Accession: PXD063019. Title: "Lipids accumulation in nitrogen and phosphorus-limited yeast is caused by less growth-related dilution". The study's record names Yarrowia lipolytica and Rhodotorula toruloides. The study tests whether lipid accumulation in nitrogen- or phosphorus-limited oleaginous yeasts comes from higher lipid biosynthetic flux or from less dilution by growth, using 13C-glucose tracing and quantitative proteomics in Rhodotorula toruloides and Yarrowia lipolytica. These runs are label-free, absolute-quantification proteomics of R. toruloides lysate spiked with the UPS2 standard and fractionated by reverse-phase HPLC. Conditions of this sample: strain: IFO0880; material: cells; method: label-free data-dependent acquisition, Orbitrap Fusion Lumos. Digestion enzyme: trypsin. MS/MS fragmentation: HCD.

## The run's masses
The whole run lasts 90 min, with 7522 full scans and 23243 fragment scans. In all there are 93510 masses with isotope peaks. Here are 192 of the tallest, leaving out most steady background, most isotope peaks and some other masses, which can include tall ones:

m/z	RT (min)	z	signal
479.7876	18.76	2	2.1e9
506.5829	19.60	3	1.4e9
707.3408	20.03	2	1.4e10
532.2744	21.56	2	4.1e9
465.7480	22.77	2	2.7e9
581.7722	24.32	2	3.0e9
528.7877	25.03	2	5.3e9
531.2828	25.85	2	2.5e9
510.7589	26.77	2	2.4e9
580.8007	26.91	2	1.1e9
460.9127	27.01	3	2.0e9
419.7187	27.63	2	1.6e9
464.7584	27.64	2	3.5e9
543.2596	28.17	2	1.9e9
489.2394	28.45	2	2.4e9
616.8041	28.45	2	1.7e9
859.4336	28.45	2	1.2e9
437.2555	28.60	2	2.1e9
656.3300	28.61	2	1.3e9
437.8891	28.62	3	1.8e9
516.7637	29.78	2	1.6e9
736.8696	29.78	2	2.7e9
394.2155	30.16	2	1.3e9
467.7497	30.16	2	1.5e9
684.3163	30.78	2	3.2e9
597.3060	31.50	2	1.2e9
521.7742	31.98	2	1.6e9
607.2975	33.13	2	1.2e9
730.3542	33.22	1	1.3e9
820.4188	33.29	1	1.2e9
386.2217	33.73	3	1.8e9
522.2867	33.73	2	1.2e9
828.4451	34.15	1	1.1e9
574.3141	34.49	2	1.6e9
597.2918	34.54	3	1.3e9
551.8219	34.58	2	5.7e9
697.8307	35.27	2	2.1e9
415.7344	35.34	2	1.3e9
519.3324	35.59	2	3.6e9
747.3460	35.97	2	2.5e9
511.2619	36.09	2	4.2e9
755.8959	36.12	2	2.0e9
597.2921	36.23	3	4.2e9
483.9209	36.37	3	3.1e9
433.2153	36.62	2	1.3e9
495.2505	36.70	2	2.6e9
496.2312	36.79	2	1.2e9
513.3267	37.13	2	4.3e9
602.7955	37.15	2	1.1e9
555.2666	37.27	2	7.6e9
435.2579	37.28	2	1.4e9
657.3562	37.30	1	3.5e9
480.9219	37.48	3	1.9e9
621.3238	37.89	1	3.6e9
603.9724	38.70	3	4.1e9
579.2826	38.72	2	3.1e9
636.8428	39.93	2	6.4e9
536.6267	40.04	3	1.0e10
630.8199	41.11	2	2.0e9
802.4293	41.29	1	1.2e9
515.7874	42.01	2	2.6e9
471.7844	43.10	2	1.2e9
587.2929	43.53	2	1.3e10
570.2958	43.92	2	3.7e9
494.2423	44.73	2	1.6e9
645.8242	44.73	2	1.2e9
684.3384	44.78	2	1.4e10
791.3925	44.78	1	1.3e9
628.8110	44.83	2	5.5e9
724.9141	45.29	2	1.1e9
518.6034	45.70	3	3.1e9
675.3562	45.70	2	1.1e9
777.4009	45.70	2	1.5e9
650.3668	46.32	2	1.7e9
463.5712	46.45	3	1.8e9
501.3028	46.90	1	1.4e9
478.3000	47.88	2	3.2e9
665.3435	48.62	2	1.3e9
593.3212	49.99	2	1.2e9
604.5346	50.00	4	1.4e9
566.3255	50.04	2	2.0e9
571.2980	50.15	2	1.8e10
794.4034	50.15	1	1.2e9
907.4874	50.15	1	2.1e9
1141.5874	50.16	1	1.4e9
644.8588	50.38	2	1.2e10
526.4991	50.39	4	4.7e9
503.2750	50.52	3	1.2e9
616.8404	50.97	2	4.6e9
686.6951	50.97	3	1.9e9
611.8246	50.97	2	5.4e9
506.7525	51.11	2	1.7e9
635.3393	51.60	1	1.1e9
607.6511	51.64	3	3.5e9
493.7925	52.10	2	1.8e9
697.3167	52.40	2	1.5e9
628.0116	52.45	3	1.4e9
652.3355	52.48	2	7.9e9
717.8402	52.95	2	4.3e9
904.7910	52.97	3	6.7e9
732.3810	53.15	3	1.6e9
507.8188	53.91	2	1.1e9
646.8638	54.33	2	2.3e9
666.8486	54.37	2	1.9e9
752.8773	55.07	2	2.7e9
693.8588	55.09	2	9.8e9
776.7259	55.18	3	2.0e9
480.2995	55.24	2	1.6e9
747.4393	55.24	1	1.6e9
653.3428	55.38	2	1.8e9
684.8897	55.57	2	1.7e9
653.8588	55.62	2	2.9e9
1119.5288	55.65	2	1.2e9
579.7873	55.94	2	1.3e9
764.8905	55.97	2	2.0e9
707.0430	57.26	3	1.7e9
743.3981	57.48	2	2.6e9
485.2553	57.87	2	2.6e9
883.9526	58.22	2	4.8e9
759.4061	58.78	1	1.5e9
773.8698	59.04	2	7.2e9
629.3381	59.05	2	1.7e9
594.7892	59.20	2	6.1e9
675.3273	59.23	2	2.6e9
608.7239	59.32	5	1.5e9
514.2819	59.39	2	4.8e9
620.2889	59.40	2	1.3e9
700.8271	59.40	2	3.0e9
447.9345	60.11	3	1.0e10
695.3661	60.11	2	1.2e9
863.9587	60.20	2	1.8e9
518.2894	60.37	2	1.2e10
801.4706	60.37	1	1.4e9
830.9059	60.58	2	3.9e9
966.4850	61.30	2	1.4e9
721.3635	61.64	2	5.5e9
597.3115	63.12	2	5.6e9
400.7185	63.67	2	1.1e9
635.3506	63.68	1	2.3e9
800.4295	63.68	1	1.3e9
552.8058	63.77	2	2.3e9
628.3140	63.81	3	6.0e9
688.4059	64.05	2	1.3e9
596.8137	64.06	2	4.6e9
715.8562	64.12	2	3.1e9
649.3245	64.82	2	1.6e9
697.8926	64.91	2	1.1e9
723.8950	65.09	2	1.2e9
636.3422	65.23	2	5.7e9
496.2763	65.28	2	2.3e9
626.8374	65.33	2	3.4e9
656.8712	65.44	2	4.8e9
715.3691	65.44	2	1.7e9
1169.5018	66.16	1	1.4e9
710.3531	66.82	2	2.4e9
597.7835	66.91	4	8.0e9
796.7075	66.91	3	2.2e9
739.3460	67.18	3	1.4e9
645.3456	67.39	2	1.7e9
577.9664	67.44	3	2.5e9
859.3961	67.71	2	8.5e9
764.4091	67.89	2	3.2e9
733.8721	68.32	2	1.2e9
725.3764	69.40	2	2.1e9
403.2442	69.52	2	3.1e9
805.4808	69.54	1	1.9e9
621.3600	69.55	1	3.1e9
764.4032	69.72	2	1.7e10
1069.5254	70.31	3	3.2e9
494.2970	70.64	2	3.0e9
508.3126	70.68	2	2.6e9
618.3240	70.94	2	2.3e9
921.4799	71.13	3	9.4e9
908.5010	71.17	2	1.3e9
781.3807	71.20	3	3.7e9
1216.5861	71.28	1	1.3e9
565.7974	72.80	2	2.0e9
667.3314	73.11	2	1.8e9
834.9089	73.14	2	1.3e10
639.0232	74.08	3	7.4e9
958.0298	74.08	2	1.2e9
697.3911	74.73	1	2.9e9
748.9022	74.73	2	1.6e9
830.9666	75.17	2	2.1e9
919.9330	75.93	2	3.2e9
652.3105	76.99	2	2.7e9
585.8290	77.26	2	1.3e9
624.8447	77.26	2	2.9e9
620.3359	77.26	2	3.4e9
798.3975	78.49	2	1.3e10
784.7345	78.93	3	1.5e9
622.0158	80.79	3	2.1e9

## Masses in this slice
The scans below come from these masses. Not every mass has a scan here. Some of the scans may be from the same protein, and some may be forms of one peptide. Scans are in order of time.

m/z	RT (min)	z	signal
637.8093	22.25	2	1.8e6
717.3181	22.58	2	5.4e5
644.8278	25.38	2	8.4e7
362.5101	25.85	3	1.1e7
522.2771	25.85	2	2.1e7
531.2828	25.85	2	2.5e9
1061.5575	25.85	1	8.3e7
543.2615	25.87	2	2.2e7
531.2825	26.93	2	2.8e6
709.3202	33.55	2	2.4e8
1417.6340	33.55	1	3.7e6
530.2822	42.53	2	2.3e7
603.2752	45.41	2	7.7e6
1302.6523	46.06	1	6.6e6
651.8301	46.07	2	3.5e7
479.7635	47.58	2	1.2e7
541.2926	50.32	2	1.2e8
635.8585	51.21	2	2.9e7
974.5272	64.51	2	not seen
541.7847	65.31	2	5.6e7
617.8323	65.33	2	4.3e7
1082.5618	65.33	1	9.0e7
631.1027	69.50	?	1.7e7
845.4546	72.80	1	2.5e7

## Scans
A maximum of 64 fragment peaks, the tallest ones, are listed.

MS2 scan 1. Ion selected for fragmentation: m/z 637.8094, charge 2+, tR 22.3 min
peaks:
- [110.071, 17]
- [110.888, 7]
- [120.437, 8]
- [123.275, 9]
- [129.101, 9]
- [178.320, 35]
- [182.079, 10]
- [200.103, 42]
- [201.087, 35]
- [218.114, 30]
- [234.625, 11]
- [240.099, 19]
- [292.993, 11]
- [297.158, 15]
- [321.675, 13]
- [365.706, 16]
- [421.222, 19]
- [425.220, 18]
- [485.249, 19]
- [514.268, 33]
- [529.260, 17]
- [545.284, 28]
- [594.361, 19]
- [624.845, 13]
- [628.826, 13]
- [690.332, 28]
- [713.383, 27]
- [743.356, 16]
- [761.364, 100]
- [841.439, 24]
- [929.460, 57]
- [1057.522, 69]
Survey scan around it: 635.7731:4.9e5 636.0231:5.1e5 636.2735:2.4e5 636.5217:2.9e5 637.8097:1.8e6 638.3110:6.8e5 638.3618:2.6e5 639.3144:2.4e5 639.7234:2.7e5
Sequence: DTPPHAAAPAQQA - 0.80 / anything else - 0.20
From: BY PROTMAP: gi|472581792|gb|EMS19507.1| translation initiation factor eIF-4B [Rhodosporidium toruloides NP11] gi|647402528|emb|CDR48761.1| RHTO0S20e00826g1_1 [Rhodosporidium toruloides] (FGENESH: predicted gene_15.31, A0A0K3CMK3), if the peptide is right
Matched peaks:
218.114	y2+ +QA
514.268	y5+ +PAQ
690.332	b7+
761.364	b8+ +A
929.460	b10+ +PA
1057.522	b11+ +Q
529.260	b11++
201.087	y2-NH3+
743.356	b8-H2O+
297.158	int PAQ
425.220	int PAQQ
110.071	immonium H

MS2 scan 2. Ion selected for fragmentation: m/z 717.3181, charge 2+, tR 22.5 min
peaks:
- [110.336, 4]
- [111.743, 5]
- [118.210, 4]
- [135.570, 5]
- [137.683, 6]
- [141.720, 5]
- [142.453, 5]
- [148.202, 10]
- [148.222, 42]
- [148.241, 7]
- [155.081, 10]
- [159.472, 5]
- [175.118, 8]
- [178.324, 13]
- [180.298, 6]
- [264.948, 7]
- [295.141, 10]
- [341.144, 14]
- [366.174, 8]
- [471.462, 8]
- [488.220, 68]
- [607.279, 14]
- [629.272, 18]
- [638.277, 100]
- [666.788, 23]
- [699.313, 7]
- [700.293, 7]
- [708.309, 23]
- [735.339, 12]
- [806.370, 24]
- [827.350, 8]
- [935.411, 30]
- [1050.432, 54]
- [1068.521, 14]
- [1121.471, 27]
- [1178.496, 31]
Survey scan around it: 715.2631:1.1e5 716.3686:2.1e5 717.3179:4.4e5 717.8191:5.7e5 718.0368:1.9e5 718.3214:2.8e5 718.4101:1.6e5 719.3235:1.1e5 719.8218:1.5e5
Sequence: TGPGADEAQTW[Oxidation]ER - 0.70 / anything else - 0.30
From: BY PROTMAP: gi|472581792|gb|EMS19507.1| translation initiation factor eIF-4B [Rhodosporidium toruloides NP11] gi|647402528|emb|CDR48761.1| RHTO0S20e00826g1_1 [Rhodosporidium toruloides] (FGENESH: predicted gene_15.31, A0A0K3CMK3), if the peptide is right
Matched peaks:
175.118	y1+ +R
607.279	y4+ +TW[Oxidation]E
735.339	y5+ +Q
806.370	y6+ +A
935.411	y7+ +E
1050.432	y8+ +D
1121.471	y9+ +A
1178.496	y10+ +G
638.277	y11++ +P
666.788	y12++ +G
827.350	b9+
488.220	y3-H2O+
629.272	y11-H2O++
295.141	b4-H2O+
366.174	b5-H2O+
708.309	parent-H2O++
155.081	int GP
341.144	int PGAD

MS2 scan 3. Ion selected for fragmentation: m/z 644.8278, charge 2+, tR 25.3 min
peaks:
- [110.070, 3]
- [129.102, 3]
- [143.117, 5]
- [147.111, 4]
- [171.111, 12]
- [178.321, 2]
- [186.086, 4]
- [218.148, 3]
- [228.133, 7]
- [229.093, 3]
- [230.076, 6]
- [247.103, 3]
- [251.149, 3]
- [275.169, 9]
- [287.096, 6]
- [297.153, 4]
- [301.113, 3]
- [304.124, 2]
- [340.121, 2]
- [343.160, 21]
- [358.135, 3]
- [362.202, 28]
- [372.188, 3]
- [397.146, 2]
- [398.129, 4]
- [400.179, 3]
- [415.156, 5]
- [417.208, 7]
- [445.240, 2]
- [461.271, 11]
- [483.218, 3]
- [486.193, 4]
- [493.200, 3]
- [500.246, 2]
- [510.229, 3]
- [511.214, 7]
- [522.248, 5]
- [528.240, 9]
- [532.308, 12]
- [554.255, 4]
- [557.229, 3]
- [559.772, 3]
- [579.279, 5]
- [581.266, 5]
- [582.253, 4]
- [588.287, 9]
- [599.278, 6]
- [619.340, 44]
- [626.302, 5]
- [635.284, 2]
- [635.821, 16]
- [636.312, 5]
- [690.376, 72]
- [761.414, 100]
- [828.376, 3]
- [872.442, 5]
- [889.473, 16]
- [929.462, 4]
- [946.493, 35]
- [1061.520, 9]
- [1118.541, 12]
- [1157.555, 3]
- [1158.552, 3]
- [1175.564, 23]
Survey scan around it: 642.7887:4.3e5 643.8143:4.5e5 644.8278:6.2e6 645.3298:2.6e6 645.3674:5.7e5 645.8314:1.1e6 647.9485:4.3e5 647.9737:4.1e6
Sequence: LGGN[Deamidated]GQAASAVSGAK - 0.99
From: RRM domain-containing protein (AAT19DRAFT_16471, A0A2T0A3G0)
Matched peaks:
147.111	y1+ +K
218.148	y2+ +A
275.169	y3+ +G
362.202	y4+ +S
461.271	y5+ +V
532.308	y6+ +A
619.340	y7+ +S
690.376	y8+ +A
761.414	y9+ +A
889.473	y10+ +Q
445.240	y10++
946.493	y11+ +G
1061.520	y12+ +N[Deamidated]
1118.541	y13+ +G
559.772	y13++
1175.564	y14+ +G
588.287	y14++
171.111	b2+ +LG
228.133	b3+ +G
343.160	b4+ +N[Deamidated]
400.179	b5+ +G
528.240	b6+ +Q
599.278	b7+ +A
828.376	b10+ +ASA
129.102	y1-H2O+
872.442	y10-NH3+
929.462	y11-NH3+
1157.555	y14-H2O+
579.279	y14-H2O++
510.229	b6-H2O+
511.214	b6-NH3+
581.266	b7-H2O+
582.253	b7-NH3+
143.117	a2+
372.188	a5+
500.246	a6+
635.821	parent-H2O++
636.312	parent-NH3++
186.086	int GQ
230.076	int GGN[Deamidated]
287.096	int GGN[Deamidated]G
301.113	int N[Deamidated]GQ
358.135	int GN[Deamidated]GQ
1158.552	y14-H2O+ iso1

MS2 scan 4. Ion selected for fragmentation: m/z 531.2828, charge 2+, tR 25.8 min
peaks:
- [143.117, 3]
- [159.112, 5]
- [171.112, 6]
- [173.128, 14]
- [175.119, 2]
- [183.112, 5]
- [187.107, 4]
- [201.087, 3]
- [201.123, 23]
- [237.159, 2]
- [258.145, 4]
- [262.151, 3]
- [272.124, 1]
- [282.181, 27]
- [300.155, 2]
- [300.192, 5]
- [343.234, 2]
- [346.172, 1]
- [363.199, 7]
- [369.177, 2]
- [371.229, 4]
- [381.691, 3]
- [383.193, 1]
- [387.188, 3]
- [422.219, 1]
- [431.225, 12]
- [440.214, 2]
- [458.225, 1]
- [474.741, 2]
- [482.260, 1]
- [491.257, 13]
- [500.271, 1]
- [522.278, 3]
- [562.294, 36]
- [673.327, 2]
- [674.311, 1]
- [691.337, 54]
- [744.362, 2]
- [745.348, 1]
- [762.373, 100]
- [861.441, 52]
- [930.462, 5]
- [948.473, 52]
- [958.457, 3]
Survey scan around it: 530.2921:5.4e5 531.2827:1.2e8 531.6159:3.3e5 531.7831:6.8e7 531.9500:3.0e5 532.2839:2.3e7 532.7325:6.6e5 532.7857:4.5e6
Sequence: ISVAEAQTSR - 0.99
From: BY PROTMAP: gi|472581792|gb|EMS19507.1| translation initiation factor eIF-4B [Rhodosporidium toruloides NP11] gi|647402528|emb|CDR48761.1| RHTO0S20e00826g1_1 [Rhodosporidium toruloides] (FGENESH: predicted gene_15.31, A0A0K3CMK3)
Matched peaks:
175.119	y1+ +R
262.151	y2+ +S
363.199	y3+ +T
491.257	y4+ +Q
562.294	y5+ +A
691.337	y6+ +E
346.172	y6++
762.373	y7+ +A
381.691	y7++
861.441	y8+ +V
431.225	y8++
948.473	y9+ +S
474.741	y9++
201.123	b2+ +IS
300.192	b3+ +V
371.229	b4+ +A
500.271	b5+ +E
673.327	y6-H2O+
674.311	y6-NH3+
744.362	y7-H2O+
745.348	y7-NH3+
422.219	y8-H2O++
930.462	y9-H2O+
183.112	b2-H2O+
282.181	b3-H2O+
482.260	b5-H2O+
173.128	a2+
343.234	a4+
522.278	parent-H2O++
143.117	int VA-CO
159.112	int SV-CO
171.112	int VA
187.107	int SV
201.087	int AE
258.145	int SVA
272.124	int AEA
300.155	int VAE
387.188	int SVAE

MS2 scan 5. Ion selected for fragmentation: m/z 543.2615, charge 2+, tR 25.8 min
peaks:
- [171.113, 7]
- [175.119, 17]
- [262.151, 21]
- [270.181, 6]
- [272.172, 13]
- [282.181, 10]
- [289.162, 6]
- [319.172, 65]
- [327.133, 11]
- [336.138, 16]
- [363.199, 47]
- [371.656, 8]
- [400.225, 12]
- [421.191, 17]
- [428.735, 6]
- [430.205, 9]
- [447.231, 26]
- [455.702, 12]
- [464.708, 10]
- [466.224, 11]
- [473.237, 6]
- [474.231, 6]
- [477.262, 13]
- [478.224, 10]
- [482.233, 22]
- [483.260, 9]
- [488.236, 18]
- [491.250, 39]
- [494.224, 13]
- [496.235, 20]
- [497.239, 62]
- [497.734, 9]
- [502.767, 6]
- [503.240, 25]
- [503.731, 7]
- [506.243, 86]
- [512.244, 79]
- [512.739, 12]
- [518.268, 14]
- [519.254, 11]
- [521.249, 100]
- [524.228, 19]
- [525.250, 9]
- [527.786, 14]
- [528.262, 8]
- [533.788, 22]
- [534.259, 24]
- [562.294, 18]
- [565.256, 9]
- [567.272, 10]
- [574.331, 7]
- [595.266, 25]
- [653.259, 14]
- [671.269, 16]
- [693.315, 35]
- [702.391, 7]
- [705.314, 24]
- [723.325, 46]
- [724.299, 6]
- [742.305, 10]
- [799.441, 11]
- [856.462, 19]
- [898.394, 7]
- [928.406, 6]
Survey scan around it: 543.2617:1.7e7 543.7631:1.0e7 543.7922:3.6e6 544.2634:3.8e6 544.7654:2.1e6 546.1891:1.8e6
Compared with scan 4, this peptide measures about 23.96 Da heavier. Shared peaks include that scan's y1+, y2+, y3+ and y5+. Moved by the same mass: that scan's b5+ to 524.228.
Sequence: ISVAEAQTSR with an aluminium ion in place of three protons (+23.958 Da) (unlocalised) - 0.90
From: BY PROTMAP: gi|472581792|gb|EMS19507.1| translation initiation factor eIF-4B [Rhodosporidium toruloides NP11] gi|647402528|emb|CDR48761.1| RHTO0S20e00826g1_1 [Rhodosporidium toruloides] (FGENESH: predicted gene_15.31, A0A0K3CMK3)
Matched peaks:
175.119	y1+ +R
262.151	y2+ +S
363.199	y3+ +T
562.294	y5+ +AQ
524.228	b5+
595.266	b6+ +A
723.325	b7+ +Q
474.231	y4-NH3+
282.181	b3-H2O+
705.314	b7-H2O+
496.235	a5+
567.272	a6+
534.259	parent-H2O++

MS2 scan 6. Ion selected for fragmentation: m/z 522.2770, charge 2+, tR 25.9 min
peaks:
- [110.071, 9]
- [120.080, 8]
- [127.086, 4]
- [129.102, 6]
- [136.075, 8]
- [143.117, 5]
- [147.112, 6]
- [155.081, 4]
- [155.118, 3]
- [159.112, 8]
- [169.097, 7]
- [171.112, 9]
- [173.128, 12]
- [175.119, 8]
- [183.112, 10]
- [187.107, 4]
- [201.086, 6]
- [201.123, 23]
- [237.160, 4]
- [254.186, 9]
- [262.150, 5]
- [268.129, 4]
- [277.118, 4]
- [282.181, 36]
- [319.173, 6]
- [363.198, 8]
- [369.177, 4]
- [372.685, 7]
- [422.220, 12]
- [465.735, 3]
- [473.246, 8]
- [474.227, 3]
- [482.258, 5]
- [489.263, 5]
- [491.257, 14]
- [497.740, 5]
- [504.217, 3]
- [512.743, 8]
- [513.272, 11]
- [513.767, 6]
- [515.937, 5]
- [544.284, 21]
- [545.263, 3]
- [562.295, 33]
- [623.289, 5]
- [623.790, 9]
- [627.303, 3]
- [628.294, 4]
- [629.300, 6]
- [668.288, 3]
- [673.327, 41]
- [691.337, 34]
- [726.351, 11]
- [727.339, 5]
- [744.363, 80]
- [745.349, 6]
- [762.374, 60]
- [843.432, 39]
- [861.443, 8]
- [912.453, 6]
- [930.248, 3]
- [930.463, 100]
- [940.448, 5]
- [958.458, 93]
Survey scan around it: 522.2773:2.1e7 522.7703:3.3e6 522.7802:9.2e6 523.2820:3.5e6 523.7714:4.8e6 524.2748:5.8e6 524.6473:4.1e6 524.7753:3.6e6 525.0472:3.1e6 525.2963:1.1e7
Against scan 4, the neutral mass is about 18.01 Da lighter. Shared peaks include scan 4's b2+, y1+, y2+, y3+, y4+ and y5+. Moved by the same mass, divided by the ion's charge: that scan's b5+ to 482.258, y6+ to 673.327, y7+ to 744.363, y7++ to 372.685, y8+ to 843.432.
Sequence: ISVAE[Dehydrated]AQTSR - 0.85 / anything else - 0.15
From: BY PROTMAP: gi|472581792|gb|EMS19507.1| translation initiation factor eIF-4B [Rhodosporidium toruloides NP11] gi|647402528|emb|CDR48761.1| RHTO0S20e00826g1_1 [Rhodosporidium toruloides] (FGENESH: predicted gene_15.31, A0A0K3CMK3)
Matched peaks:
175.119	y1+ +R
262.150	y2+ +S
363.198	y3+ +T
491.257	y4+ +Q
562.295	y5+ +A
673.327	y6+ +E[Dehydrated]
744.363	y7+ +A
372.685	y7++
843.432	y8+ +V
422.220	y8++
930.463	y9+ +S
465.735	y9++
201.123	b2+ +IS
482.258	b5+ +VAE[Dehydrated]
473.246	y4-H2O+
474.227	y4-NH3+
544.284	y5-H2O+
545.263	y5-NH3+
726.351	y7-H2O+
727.339	y7-NH3+
912.453	y9-H2O+
183.112	b2-H2O+
282.181	b3-H2O+
173.128	a2+
513.272	parent-H2O++
513.767	parent-NH3++
143.117	int VA-CO
159.112	int SV-CO
169.097	int SV-H2O
171.112	int VA
187.107	int SV
369.177	int SVAE[Dehydrated]

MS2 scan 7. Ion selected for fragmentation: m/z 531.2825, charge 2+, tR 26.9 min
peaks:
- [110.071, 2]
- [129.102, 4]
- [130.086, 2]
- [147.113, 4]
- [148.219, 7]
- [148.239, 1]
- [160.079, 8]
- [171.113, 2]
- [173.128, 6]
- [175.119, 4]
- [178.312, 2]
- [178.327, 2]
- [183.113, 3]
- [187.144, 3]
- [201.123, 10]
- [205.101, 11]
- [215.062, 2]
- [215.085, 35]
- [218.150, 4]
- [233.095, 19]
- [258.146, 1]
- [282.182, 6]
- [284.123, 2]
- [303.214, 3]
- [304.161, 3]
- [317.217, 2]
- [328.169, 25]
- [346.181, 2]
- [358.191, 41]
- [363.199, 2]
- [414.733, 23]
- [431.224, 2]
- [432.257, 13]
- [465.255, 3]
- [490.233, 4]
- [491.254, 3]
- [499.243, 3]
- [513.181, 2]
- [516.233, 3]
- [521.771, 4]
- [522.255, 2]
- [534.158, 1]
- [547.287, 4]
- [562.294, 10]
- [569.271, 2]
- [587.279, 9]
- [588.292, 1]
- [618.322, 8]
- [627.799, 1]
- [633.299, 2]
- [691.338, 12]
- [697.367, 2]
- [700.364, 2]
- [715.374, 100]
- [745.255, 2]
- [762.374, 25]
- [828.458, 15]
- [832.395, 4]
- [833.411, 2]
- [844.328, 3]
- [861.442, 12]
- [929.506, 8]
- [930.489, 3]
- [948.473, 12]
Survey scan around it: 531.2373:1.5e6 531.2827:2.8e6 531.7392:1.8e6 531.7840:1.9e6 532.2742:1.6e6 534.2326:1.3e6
Same precursor as scan 4. Shared peaks include that scan's y3+, y4+, y5+, y6+, y7+, y8+, y8++ and y9+.
Sequence: ISVAEAQTSR - 0.99
From: BY PROTMAP: gi|472581792|gb|EMS19507.1| translation initiation factor eIF-4B [Rhodosporidium toruloides NP11] gi|647402528|emb|CDR48761.1| RHTO0S20e00826g1_1 [Rhodosporidium toruloides] (FGENESH: predicted gene_15.31, A0A0K3CMK3)
Matched peaks:
175.119	y1+ +R
363.199	y3+ +TS
491.254	y4+ +Q
562.294	y5+ +A
691.338	y6+ +E
762.374	y7+ +A
861.442	y8+ +V
431.224	y8++
948.473	y9+ +S
201.123	b2+ +IS
183.113	b2-H2O+
282.182	b3-H2O+
173.128	a2+
258.146	int SVA

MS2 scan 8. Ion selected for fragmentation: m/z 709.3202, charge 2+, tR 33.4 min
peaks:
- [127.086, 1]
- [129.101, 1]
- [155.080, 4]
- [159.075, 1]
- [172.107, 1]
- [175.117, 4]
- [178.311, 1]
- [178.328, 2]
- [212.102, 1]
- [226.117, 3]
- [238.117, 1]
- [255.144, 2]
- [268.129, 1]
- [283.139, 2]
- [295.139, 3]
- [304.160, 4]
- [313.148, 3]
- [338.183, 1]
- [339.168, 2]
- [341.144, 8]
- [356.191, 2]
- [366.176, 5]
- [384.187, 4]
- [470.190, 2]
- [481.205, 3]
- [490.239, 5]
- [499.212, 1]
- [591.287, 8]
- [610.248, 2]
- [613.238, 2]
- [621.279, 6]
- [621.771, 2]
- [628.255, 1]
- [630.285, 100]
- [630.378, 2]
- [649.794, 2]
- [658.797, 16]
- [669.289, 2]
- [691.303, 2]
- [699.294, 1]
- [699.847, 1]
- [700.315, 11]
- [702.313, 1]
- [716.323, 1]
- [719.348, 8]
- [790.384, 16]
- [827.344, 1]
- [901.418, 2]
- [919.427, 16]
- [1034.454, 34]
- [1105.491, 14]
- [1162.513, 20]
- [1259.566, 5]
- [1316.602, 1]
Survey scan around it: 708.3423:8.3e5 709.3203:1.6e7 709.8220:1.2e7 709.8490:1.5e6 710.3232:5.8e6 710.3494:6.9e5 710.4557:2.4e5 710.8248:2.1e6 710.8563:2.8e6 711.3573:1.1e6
Sequence: TGPGADEAQTWER - 0.99
From: BY PROTMAP: gi|472581792|gb|EMS19507.1| translation initiation factor eIF-4B [Rhodosporidium toruloides NP11] gi|647402528|emb|CDR48761.1| RHTO0S20e00826g1_1 [Rhodosporidium toruloides] (FGENESH: predicted gene_15.31, A0A0K3CMK3)
Matched peaks:
175.117	y1+ +R
304.160	y2+ +E
490.239	y3+ +W
591.287	y4+ +T
719.348	y5+ +Q
790.384	y6+ +A
919.427	y7+ +E
1034.454	y8+ +D
1105.491	y9+ +A
1162.513	y10+ +G
1259.566	y11+ +P
630.285	y11++
658.797	y12++ +G
159.075	b2+ +TG
313.148	b4+ +PG
384.187	b5+ +A
499.212	b6+ +D
628.255	b7+ +E
699.294	b8+ +A
827.344	b9+ +Q
702.313	y5-NH3+
901.418	y7-H2O+
621.279	y11-H2O++
621.771	y11-NH3++
649.794	y12-H2O++
238.117	b3-H2O+
295.139	b4-H2O+
366.176	b5-H2O+
481.205	b6-H2O+
610.248	b7-H2O+
356.191	a5+
700.315	parent-H2O++
127.086	int GP-CO
155.080	int GP
212.102	int GPG
226.117	int PGA
283.139	int GPGA
341.144	int PGAD
470.190	int PGADE

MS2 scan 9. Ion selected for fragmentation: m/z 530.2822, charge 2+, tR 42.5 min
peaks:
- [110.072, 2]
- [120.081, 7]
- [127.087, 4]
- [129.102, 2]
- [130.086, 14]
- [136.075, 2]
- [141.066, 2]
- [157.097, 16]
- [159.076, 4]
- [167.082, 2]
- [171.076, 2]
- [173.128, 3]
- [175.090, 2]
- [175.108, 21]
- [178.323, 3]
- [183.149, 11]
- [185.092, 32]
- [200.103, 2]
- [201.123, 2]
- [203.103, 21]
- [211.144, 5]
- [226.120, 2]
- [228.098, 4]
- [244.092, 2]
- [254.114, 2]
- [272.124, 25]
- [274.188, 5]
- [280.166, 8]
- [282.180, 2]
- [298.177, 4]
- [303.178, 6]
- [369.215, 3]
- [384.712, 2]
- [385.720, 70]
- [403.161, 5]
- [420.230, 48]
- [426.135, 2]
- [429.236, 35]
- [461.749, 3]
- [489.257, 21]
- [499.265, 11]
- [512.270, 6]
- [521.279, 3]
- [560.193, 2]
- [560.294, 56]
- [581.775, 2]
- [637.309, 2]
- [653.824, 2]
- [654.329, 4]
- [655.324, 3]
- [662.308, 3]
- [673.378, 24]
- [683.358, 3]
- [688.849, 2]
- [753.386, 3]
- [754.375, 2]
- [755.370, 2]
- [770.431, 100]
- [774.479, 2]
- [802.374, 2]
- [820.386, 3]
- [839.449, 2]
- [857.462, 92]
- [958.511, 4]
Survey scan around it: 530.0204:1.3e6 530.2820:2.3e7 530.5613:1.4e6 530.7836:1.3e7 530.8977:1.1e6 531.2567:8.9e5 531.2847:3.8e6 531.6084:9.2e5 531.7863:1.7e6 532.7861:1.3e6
Sequence: TTSPIAWQR - 0.99
From: BY PROTMAP: gi|342319741|gb|EGU11688.1| Proteophosphoglycan ppg4 [Rhodotorula glutinis ATCC 204091] (FGENESH: predicted gene_6.438, A0A0K3CGH8)
Matched peaks:
303.178	y2+ +QR
489.257	y3+ +W
560.294	y4+ +A
673.378	y5+ +I
770.431	y6+ +P
385.720	y6++
857.462	y7+ +S
429.236	y7++
958.511	y8+ +T
203.103	b2+ +TT
839.449	y7-H2O+
420.230	y7-H2O++
185.092	b2-H2O+
272.124	b3-H2O+
175.108	a2+
521.279	parent-H2O++
183.149	int PI-CO
211.144	int PI
280.166	int SPI-H2O
282.180	int PIA
298.177	int SPI
369.215	int SPIA
499.265	int IAWQ

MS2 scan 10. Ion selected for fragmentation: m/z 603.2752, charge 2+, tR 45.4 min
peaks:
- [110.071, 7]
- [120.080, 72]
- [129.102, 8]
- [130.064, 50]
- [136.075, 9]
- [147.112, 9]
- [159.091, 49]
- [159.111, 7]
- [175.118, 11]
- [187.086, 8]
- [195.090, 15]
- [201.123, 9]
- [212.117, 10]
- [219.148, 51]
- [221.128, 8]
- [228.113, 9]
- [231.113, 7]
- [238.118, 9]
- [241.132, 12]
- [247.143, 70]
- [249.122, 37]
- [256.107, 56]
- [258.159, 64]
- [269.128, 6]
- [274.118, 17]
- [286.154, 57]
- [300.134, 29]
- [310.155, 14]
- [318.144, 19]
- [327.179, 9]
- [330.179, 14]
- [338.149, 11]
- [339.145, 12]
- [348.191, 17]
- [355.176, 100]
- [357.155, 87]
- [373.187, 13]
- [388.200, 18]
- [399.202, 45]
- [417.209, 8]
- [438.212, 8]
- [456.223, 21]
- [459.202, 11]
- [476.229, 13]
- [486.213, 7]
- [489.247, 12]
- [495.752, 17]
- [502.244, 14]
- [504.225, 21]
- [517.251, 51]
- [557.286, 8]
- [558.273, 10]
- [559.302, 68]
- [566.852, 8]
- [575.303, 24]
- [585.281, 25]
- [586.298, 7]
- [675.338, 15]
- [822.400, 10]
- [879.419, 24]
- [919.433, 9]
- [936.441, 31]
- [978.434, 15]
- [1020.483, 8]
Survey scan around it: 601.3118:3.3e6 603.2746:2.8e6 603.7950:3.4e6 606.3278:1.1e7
Sequence: DGPGGFEEIER - 0.95
From: BY PROTMAP: gi|472581792|gb|EMS19507.1| translation initiation factor eIF-4B [Rhodosporidium toruloides NP11] gi|647402528|emb|CDR48761.1| RHTO0S20e00826g1_1 [Rhodosporidium toruloides] (FGENESH: predicted gene_15.31, A0A0K3CMK3)
Matched peaks:
175.118	y1+ +R
822.400	y6+
879.419	y7+ +G
936.441	y8+ +G
517.251	y9++ +P
286.154	y2-H2O+
120.080	immonium F

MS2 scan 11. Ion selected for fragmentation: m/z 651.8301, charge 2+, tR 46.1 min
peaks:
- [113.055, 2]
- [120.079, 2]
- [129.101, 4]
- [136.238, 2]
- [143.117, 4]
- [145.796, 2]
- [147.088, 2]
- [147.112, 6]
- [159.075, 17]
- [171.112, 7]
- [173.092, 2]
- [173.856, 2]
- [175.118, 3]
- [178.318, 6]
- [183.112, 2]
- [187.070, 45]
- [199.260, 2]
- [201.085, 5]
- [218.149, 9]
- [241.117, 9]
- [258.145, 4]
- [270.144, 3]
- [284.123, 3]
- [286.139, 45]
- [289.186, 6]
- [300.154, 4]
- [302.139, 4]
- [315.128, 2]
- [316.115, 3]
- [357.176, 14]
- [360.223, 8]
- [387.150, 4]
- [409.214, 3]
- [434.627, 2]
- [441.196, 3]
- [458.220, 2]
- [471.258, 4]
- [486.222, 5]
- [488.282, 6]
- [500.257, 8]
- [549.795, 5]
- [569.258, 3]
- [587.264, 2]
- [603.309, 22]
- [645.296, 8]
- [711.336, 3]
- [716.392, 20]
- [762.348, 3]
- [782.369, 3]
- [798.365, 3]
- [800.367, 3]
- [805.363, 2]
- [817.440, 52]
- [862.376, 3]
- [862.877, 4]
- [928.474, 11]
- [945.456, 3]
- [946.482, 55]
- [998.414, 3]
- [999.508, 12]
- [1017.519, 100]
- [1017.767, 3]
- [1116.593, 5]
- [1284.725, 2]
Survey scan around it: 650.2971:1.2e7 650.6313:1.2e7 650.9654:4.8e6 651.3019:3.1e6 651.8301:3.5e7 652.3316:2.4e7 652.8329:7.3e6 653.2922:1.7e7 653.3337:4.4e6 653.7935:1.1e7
Sequence: DAVAETLDQAAAK - 0.99
From: TATA-binding protein-associated factor mot1 (AAT19DRAFT_9017, A0A2T0AIX6)
Matched peaks:
147.112	y1+ +K
218.149	y2+ +A
289.186	y3+ +A
360.223	y4+ +A
488.282	y5+ +Q
603.309	y6+ +D
716.392	y7+ +L
817.440	y8+ +T
946.482	y9+ +E
1017.519	y10+ +A
1116.593	y11+ +V
187.070	b2+ +DA
286.139	b3+ +V
357.176	b4+ +A
486.222	b5+ +E
587.264	b6+ +T
129.101	y1-H2O+
471.258	y5-NH3+
928.474	y9-H2O+
999.508	y10-H2O+
500.257	y10-H2O++
549.795	y11-H2O++
569.258	b6-H2O+
159.075	a2+
258.145	a3+
143.117	int AV-CO
171.112	int AV
173.092	int AE-CO
201.085	int AE
300.154	int VAE
315.128	int DQA

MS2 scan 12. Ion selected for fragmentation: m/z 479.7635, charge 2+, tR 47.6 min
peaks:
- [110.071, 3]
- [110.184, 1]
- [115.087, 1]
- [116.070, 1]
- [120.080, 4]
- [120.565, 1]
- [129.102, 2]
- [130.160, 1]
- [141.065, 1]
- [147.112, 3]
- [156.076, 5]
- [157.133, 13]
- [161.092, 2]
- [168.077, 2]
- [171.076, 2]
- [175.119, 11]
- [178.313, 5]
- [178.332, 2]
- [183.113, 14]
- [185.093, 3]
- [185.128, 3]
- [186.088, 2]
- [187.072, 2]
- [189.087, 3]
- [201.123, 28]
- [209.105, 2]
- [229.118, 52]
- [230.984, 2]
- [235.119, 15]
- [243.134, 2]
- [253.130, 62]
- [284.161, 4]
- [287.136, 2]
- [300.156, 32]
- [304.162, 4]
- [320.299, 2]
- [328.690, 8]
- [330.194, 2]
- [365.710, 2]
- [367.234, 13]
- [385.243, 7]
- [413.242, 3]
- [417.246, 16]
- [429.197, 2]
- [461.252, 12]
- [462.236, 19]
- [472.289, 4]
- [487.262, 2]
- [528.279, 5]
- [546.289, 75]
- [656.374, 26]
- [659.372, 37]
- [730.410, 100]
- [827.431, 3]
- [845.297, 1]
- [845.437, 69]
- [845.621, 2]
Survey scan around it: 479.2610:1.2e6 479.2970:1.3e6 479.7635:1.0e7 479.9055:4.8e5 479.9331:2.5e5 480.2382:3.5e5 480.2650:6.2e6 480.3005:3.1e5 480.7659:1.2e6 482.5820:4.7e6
Sequence: LDAIELER - 0.99
From: Enhancer of polycomb-like protein (FGENESH: predicted gene_8.411, A0A0K3CJJ0)
Matched peaks:
175.119	y1+ +R
304.162	y2+ +E
417.246	y3+ +L
546.289	y4+ +E
659.372	y5+ +I
330.194	y5++
730.410	y6+ +A
365.710	y6++
845.437	y7+ +D
229.118	b2+ +LD
300.156	b3+ +A
413.242	b4+ +I
287.136	y2-NH3+
528.279	y4-H2O+
827.431	y7-H2O+
201.123	a2+
385.243	a4+
157.133	int AI-CO
185.128	int AI
187.072	int DA
243.134	int IE
429.197	int DAIE

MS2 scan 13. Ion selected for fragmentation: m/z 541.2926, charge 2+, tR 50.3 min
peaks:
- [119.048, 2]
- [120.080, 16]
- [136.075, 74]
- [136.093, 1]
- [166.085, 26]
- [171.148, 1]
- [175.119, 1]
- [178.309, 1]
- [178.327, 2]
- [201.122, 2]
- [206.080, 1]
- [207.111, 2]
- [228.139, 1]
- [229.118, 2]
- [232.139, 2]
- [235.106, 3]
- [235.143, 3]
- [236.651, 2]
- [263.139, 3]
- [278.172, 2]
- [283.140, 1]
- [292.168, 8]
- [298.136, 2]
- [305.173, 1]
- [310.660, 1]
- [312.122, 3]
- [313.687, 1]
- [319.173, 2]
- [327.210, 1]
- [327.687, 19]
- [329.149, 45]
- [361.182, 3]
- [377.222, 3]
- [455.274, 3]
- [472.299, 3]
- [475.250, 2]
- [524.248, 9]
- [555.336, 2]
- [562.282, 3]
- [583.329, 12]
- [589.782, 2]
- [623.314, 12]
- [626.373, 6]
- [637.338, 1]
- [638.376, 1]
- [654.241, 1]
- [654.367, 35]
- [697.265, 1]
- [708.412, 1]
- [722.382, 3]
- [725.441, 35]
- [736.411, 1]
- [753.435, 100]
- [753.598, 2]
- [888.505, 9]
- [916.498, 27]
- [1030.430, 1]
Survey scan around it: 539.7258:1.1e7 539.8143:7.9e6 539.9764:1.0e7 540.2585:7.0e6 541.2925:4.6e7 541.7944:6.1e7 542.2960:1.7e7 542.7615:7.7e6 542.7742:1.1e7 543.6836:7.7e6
Sequence: RLGQQAVYF - 0.50 / RIGQQAVYF - 0.50
From: Cytochrome b-c1 complex subunit 8 (FGENESH: predicted gene_3.197, A0A061B7C7)
Matched peaks for the first candidate:
166.085	y1+ +F
329.149	y2+ +Y
327.210	b3+ +RLG
455.274	b4+ +Q
228.139	b4++
583.329	b5+ +Q
292.168	b5++
654.367	b6+ +A
327.687	b6++
753.435	b7+ +V
377.222	b7++
916.498	b8+ +Y
637.338	b6-NH3+
319.173	b6-NH3++
736.411	b7-NH3+
555.336	a5+
626.373	a6+
725.441	a7+
888.505	a8+
235.143	int VY-CO
263.139	int VY
120.080	immonium F
136.075	immonium Y

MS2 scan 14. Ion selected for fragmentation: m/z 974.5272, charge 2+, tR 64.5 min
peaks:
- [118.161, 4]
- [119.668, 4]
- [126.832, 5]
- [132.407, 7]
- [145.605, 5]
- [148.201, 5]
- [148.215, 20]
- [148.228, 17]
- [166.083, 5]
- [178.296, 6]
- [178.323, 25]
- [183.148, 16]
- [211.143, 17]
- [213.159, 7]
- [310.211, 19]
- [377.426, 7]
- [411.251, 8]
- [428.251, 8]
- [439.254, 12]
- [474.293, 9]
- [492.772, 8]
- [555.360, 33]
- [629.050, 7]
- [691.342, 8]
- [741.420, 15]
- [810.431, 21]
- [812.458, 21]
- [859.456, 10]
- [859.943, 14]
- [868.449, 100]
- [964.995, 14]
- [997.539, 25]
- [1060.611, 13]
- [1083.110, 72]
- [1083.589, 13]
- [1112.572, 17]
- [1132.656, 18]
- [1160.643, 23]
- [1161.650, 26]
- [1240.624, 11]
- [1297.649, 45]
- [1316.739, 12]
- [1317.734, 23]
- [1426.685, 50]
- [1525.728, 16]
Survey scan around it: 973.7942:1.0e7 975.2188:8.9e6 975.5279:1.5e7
Sequence: LVPLVEGQDGQAGEPAIVR - 0.99
From: Uncharacterized protein (FGENESH: predicted gene_11.171, A0A0K3CJH1)
Matched peaks:
555.360	y5+
741.420	y7+ +GE
812.458	y8+ +A
997.539	y10+ +GQ
1112.572	y11+ +D
1240.624	y12+ +Q
1297.649	y13+ +G
1426.685	y14+ +E
868.449	y17++ +PLV
213.159	b2+ +LV
310.211	b3+ +P
859.943	y17-NH3++
183.148	int PL-CO
211.143	int PL
439.254	int PLVE

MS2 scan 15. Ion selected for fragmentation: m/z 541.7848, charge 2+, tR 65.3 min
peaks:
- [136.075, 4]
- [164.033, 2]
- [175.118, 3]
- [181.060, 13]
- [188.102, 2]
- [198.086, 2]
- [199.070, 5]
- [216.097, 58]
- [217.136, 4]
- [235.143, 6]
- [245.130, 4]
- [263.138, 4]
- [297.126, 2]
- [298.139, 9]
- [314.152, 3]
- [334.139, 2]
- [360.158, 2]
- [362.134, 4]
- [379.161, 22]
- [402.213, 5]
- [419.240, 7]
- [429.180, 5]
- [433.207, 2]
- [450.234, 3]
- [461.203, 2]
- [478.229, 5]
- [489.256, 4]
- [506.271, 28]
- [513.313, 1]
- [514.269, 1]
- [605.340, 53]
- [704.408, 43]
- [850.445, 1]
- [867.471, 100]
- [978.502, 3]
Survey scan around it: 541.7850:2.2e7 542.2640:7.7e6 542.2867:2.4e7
Sequence: SQYVVSPFR - 0.99
From: Cytochrome b-c1 complex subunit 8 (FGENESH: predicted gene_3.197, A0A061B7C7)
Matched peaks:
175.118	y1+ +R
419.240	y3+ +PF
506.271	y4+ +S
605.340	y5+ +V
704.408	y6+ +V
867.471	y7+ +Y
216.097	b2+ +SQ
379.161	b3+ +Y
478.229	b4+ +V
402.213	y3-NH3+
850.445	y7-NH3+
978.502	y8-NH3+
198.086	b2-H2O+
199.070	b2-NH3+
362.134	b3-NH3+
461.203	b4-NH3+
188.102	a2+
450.234	a4+
235.143	int YV-CO
245.130	int PF
263.138	int YV
136.075	immonium Y

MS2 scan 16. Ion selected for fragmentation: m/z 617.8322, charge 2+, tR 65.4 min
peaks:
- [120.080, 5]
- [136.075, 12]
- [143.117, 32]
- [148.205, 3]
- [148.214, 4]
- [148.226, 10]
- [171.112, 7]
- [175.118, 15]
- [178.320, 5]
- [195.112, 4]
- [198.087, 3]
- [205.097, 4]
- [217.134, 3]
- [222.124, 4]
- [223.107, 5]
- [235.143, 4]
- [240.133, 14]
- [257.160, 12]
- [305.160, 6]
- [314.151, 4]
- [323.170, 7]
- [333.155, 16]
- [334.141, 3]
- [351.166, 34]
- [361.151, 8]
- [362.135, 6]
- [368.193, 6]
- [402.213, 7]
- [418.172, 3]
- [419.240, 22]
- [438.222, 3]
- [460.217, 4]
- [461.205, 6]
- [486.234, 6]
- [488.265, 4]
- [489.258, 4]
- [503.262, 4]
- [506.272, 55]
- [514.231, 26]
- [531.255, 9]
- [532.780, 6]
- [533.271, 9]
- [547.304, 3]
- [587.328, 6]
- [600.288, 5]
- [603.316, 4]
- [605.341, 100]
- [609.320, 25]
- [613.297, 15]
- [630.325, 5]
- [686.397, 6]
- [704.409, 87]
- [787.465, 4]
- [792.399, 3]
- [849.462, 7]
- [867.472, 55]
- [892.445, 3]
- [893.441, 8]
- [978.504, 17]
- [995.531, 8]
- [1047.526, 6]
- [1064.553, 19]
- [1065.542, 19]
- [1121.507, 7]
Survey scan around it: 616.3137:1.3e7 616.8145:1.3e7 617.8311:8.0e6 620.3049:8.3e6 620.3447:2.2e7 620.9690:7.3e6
Relative to scan 15, this peptide measures about 152.09 Da heavier. The two peak together, so the shorter may have broken off the longer in the ion source. Recurring here: that scan's y1+, y3+, y4+, y5+, y6+ and y7+. Shifted by that mass: scan 15's b2+ to 368.193 (b4+ here), b3+ to 531.255 (b5+ here), b4+ to 630.325 (b6+ here).
Sequence: GIS[Dehydrated]QYVVSPFR - 0.90
From: Cytochrome b-c1 complex subunit 8 (FGENESH: predicted gene_3.197, A0A061B7C7)
Matched peaks:
175.118	y1+ +R
419.240	y3+ +PF
506.272	y4+ +S
605.341	y5+ +V
704.409	y6+ +V
867.472	y7+ +Y
995.531	y8+ +Q
1064.553	y9+ +S[Dehydrated]
532.780	y9++
171.112	b2+ +GI
240.133	b3+ +S[Dehydrated]
368.193	b4+ +Q
531.255	b5+ +Y
630.325	b6+ +V
305.160	y2-NH3+
402.213	y3-NH3+
488.265	y4-H2O+
587.328	y5-H2O+
686.397	y6-H2O+
849.462	y7-H2O+
978.504	y8-NH3+
1047.526	y9-NH3+
222.124	b3-H2O+
351.166	b4-NH3+
514.231	b5-NH3+
613.297	b6-NH3+
143.117	a2+
503.262	a5+
609.320	parent-NH3++
198.087	int S[Dehydrated]Q
361.151	int S[Dehydrated]QY
460.217	int S[Dehydrated]QYV
120.080	immonium F
136.075	immonium Y

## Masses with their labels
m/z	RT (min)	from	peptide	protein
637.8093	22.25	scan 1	DTPPHAAAPAQQA (uncertain)	BY PROTMAP: gi|472581792|gb|EMS19507.1| translation initiation factor eIF-4B [Rhodosporidium toruloides NP11] gi|647402528|emb|CDR48761.1| RHTO0S20e00826g1_1 [Rhodosporidium toruloides] (A0A0K3CMK3), if the peptide is right
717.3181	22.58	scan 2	TGPGADEAQTW[Oxidation]ER (uncertain)	BY PROTMAP: gi|472581792|gb|EMS19507.1| translation initiation factor eIF-4B [Rhodosporidium toruloides NP11] gi|647402528|emb|CDR48761.1| RHTO0S20e00826g1_1 [Rhodosporidium toruloides] (A0A0K3CMK3), if the peptide is right
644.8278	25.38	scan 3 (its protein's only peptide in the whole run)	LGGN[Deamidated]GQAASAVSGAK	RRM domain-containing protein (A0A2T0A3G0) (rests on one peptide)
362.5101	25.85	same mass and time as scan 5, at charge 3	ISVAEAQTSR and an aluminium ion in place of three protons (+23.958 Da), position not fixed by the fragments	BY PROTMAP: gi|472581792|gb|EMS19507.1| translation initiation factor eIF-4B [Rhodosporidium toruloides NP11] gi|647402528|emb|CDR48761.1| RHTO0S20e00826g1_1 [Rhodosporidium toruloides] (A0A0K3CMK3)
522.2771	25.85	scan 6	ISVAE[Dehydrated]AQTSR	BY PROTMAP: gi|472581792|gb|EMS19507.1| translation initiation factor eIF-4B [Rhodosporidium toruloides NP11] gi|647402528|emb|CDR48761.1| RHTO0S20e00826g1_1 [Rhodosporidium toruloides] (A0A0K3CMK3)
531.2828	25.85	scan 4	ISVAEAQTSR	BY PROTMAP: gi|472581792|gb|EMS19507.1| translation initiation factor eIF-4B [Rhodosporidium toruloides NP11] gi|647402528|emb|CDR48761.1| RHTO0S20e00826g1_1 [Rhodosporidium toruloides] (A0A0K3CMK3)
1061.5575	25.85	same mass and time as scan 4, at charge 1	ISVAEAQTSR	BY PROTMAP: gi|472581792|gb|EMS19507.1| translation initiation factor eIF-4B [Rhodosporidium toruloides NP11] gi|647402528|emb|CDR48761.1| RHTO0S20e00826g1_1 [Rhodosporidium toruloides] (A0A0K3CMK3)
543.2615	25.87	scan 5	ISVAEAQTSR with an aluminium ion in place of three protons (+23.958 Da); the site is not settled	BY PROTMAP: gi|472581792|gb|EMS19507.1| translation initiation factor eIF-4B [Rhodosporidium toruloides NP11] gi|647402528|emb|CDR48761.1| RHTO0S20e00826g1_1 [Rhodosporidium toruloides] (A0A0K3CMK3)
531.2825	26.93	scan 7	ISVAEAQTSR	BY PROTMAP: gi|472581792|gb|EMS19507.1| translation initiation factor eIF-4B [Rhodosporidium toruloides NP11] gi|647402528|emb|CDR48761.1| RHTO0S20e00826g1_1 [Rhodosporidium toruloides] (A0A0K3CMK3)
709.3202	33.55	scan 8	TGPGADEAQTWER	BY PROTMAP: gi|472581792|gb|EMS19507.1| translation initiation factor eIF-4B [Rhodosporidium toruloides NP11] gi|647402528|emb|CDR48761.1| RHTO0S20e00826g1_1 [Rhodosporidium toruloides] (A0A0K3CMK3)
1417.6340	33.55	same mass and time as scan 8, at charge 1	TGPGADEAQTWER	BY PROTMAP: gi|472581792|gb|EMS19507.1| translation initiation factor eIF-4B [Rhodosporidium toruloides NP11] gi|647402528|emb|CDR48761.1| RHTO0S20e00826g1_1 [Rhodosporidium toruloides] (A0A0K3CMK3)
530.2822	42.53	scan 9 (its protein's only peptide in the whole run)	TTSPIAWQR	BY PROTMAP: gi|342319741|gb|EGU11688.1| Proteophosphoglycan ppg4 [Rhodotorula glutinis ATCC 204091] (A0A0K3CGH8) (rests on one peptide)
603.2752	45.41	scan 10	DGPGGFEEIER	BY PROTMAP: gi|472581792|gb|EMS19507.1| translation initiation factor eIF-4B [Rhodosporidium toruloides NP11] gi|647402528|emb|CDR48761.1| RHTO0S20e00826g1_1 [Rhodosporidium toruloides] (A0A0K3CMK3)
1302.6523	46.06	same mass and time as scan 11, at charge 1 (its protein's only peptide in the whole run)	DAVAETLDQAAAK	TATA-binding protein-associated factor mot1 (A0A2T0AIX6) (rests on one peptide)
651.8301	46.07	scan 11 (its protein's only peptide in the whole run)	DAVAETLDQAAAK	TATA-binding protein-associated factor mot1 (A0A2T0AIX6) (rests on one peptide)
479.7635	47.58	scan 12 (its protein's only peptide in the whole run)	LDAIELER	Enhancer of polycomb-like protein (A0A0K3CJJ0) (rests on one peptide)
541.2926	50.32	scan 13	RLGQQAVYF (I or L uncertain)	Cytochrome b-c1 complex subunit 8 (A0A061B7C7)
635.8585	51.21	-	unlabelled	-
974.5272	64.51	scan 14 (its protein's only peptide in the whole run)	LVPLVEGQDGQAGEPAIVR	Uncharacterized protein (A0A0K3CJH1) (rests on one peptide)
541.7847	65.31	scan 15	SQYVVSPFR	Cytochrome b-c1 complex subunit 8 (A0A061B7C7)
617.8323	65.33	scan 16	GIS[Dehydrated]QYVVSPFR	Cytochrome b-c1 complex subunit 8 (A0A061B7C7)
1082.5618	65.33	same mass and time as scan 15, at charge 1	SQYVVSPFR	Cytochrome b-c1 complex subunit 8 (A0A061B7C7)
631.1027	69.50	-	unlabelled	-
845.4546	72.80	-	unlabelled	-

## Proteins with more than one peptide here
- Scans 4, 5, 6, 7, 8 and 10: 3 peptides of BY PROTMAP: gi|472581792|gb|EMS19507.1| translation initiation factor eIF-4B [Rhodosporidium toruloides NP11] gi|647402528|emb|CDR48761.1| RHTO0S20e00826g1_1 [Rhodosporidium toruloides] (FGENESH: predicted gene_15.31, A0A0K3CMK3). These scans cover residues 164-173, 211-221 and 302-314 of its 501 residues. Scans 1 and 2 may belong here too.
- Scans 13, 15 and 16: 3 peptides of Cytochrome b-c1 complex subunit 8 (FGENESH: predicted gene_3.197, A0A061B7C7). These scans cover residues 31-41 and 59-67 of its 100 residues.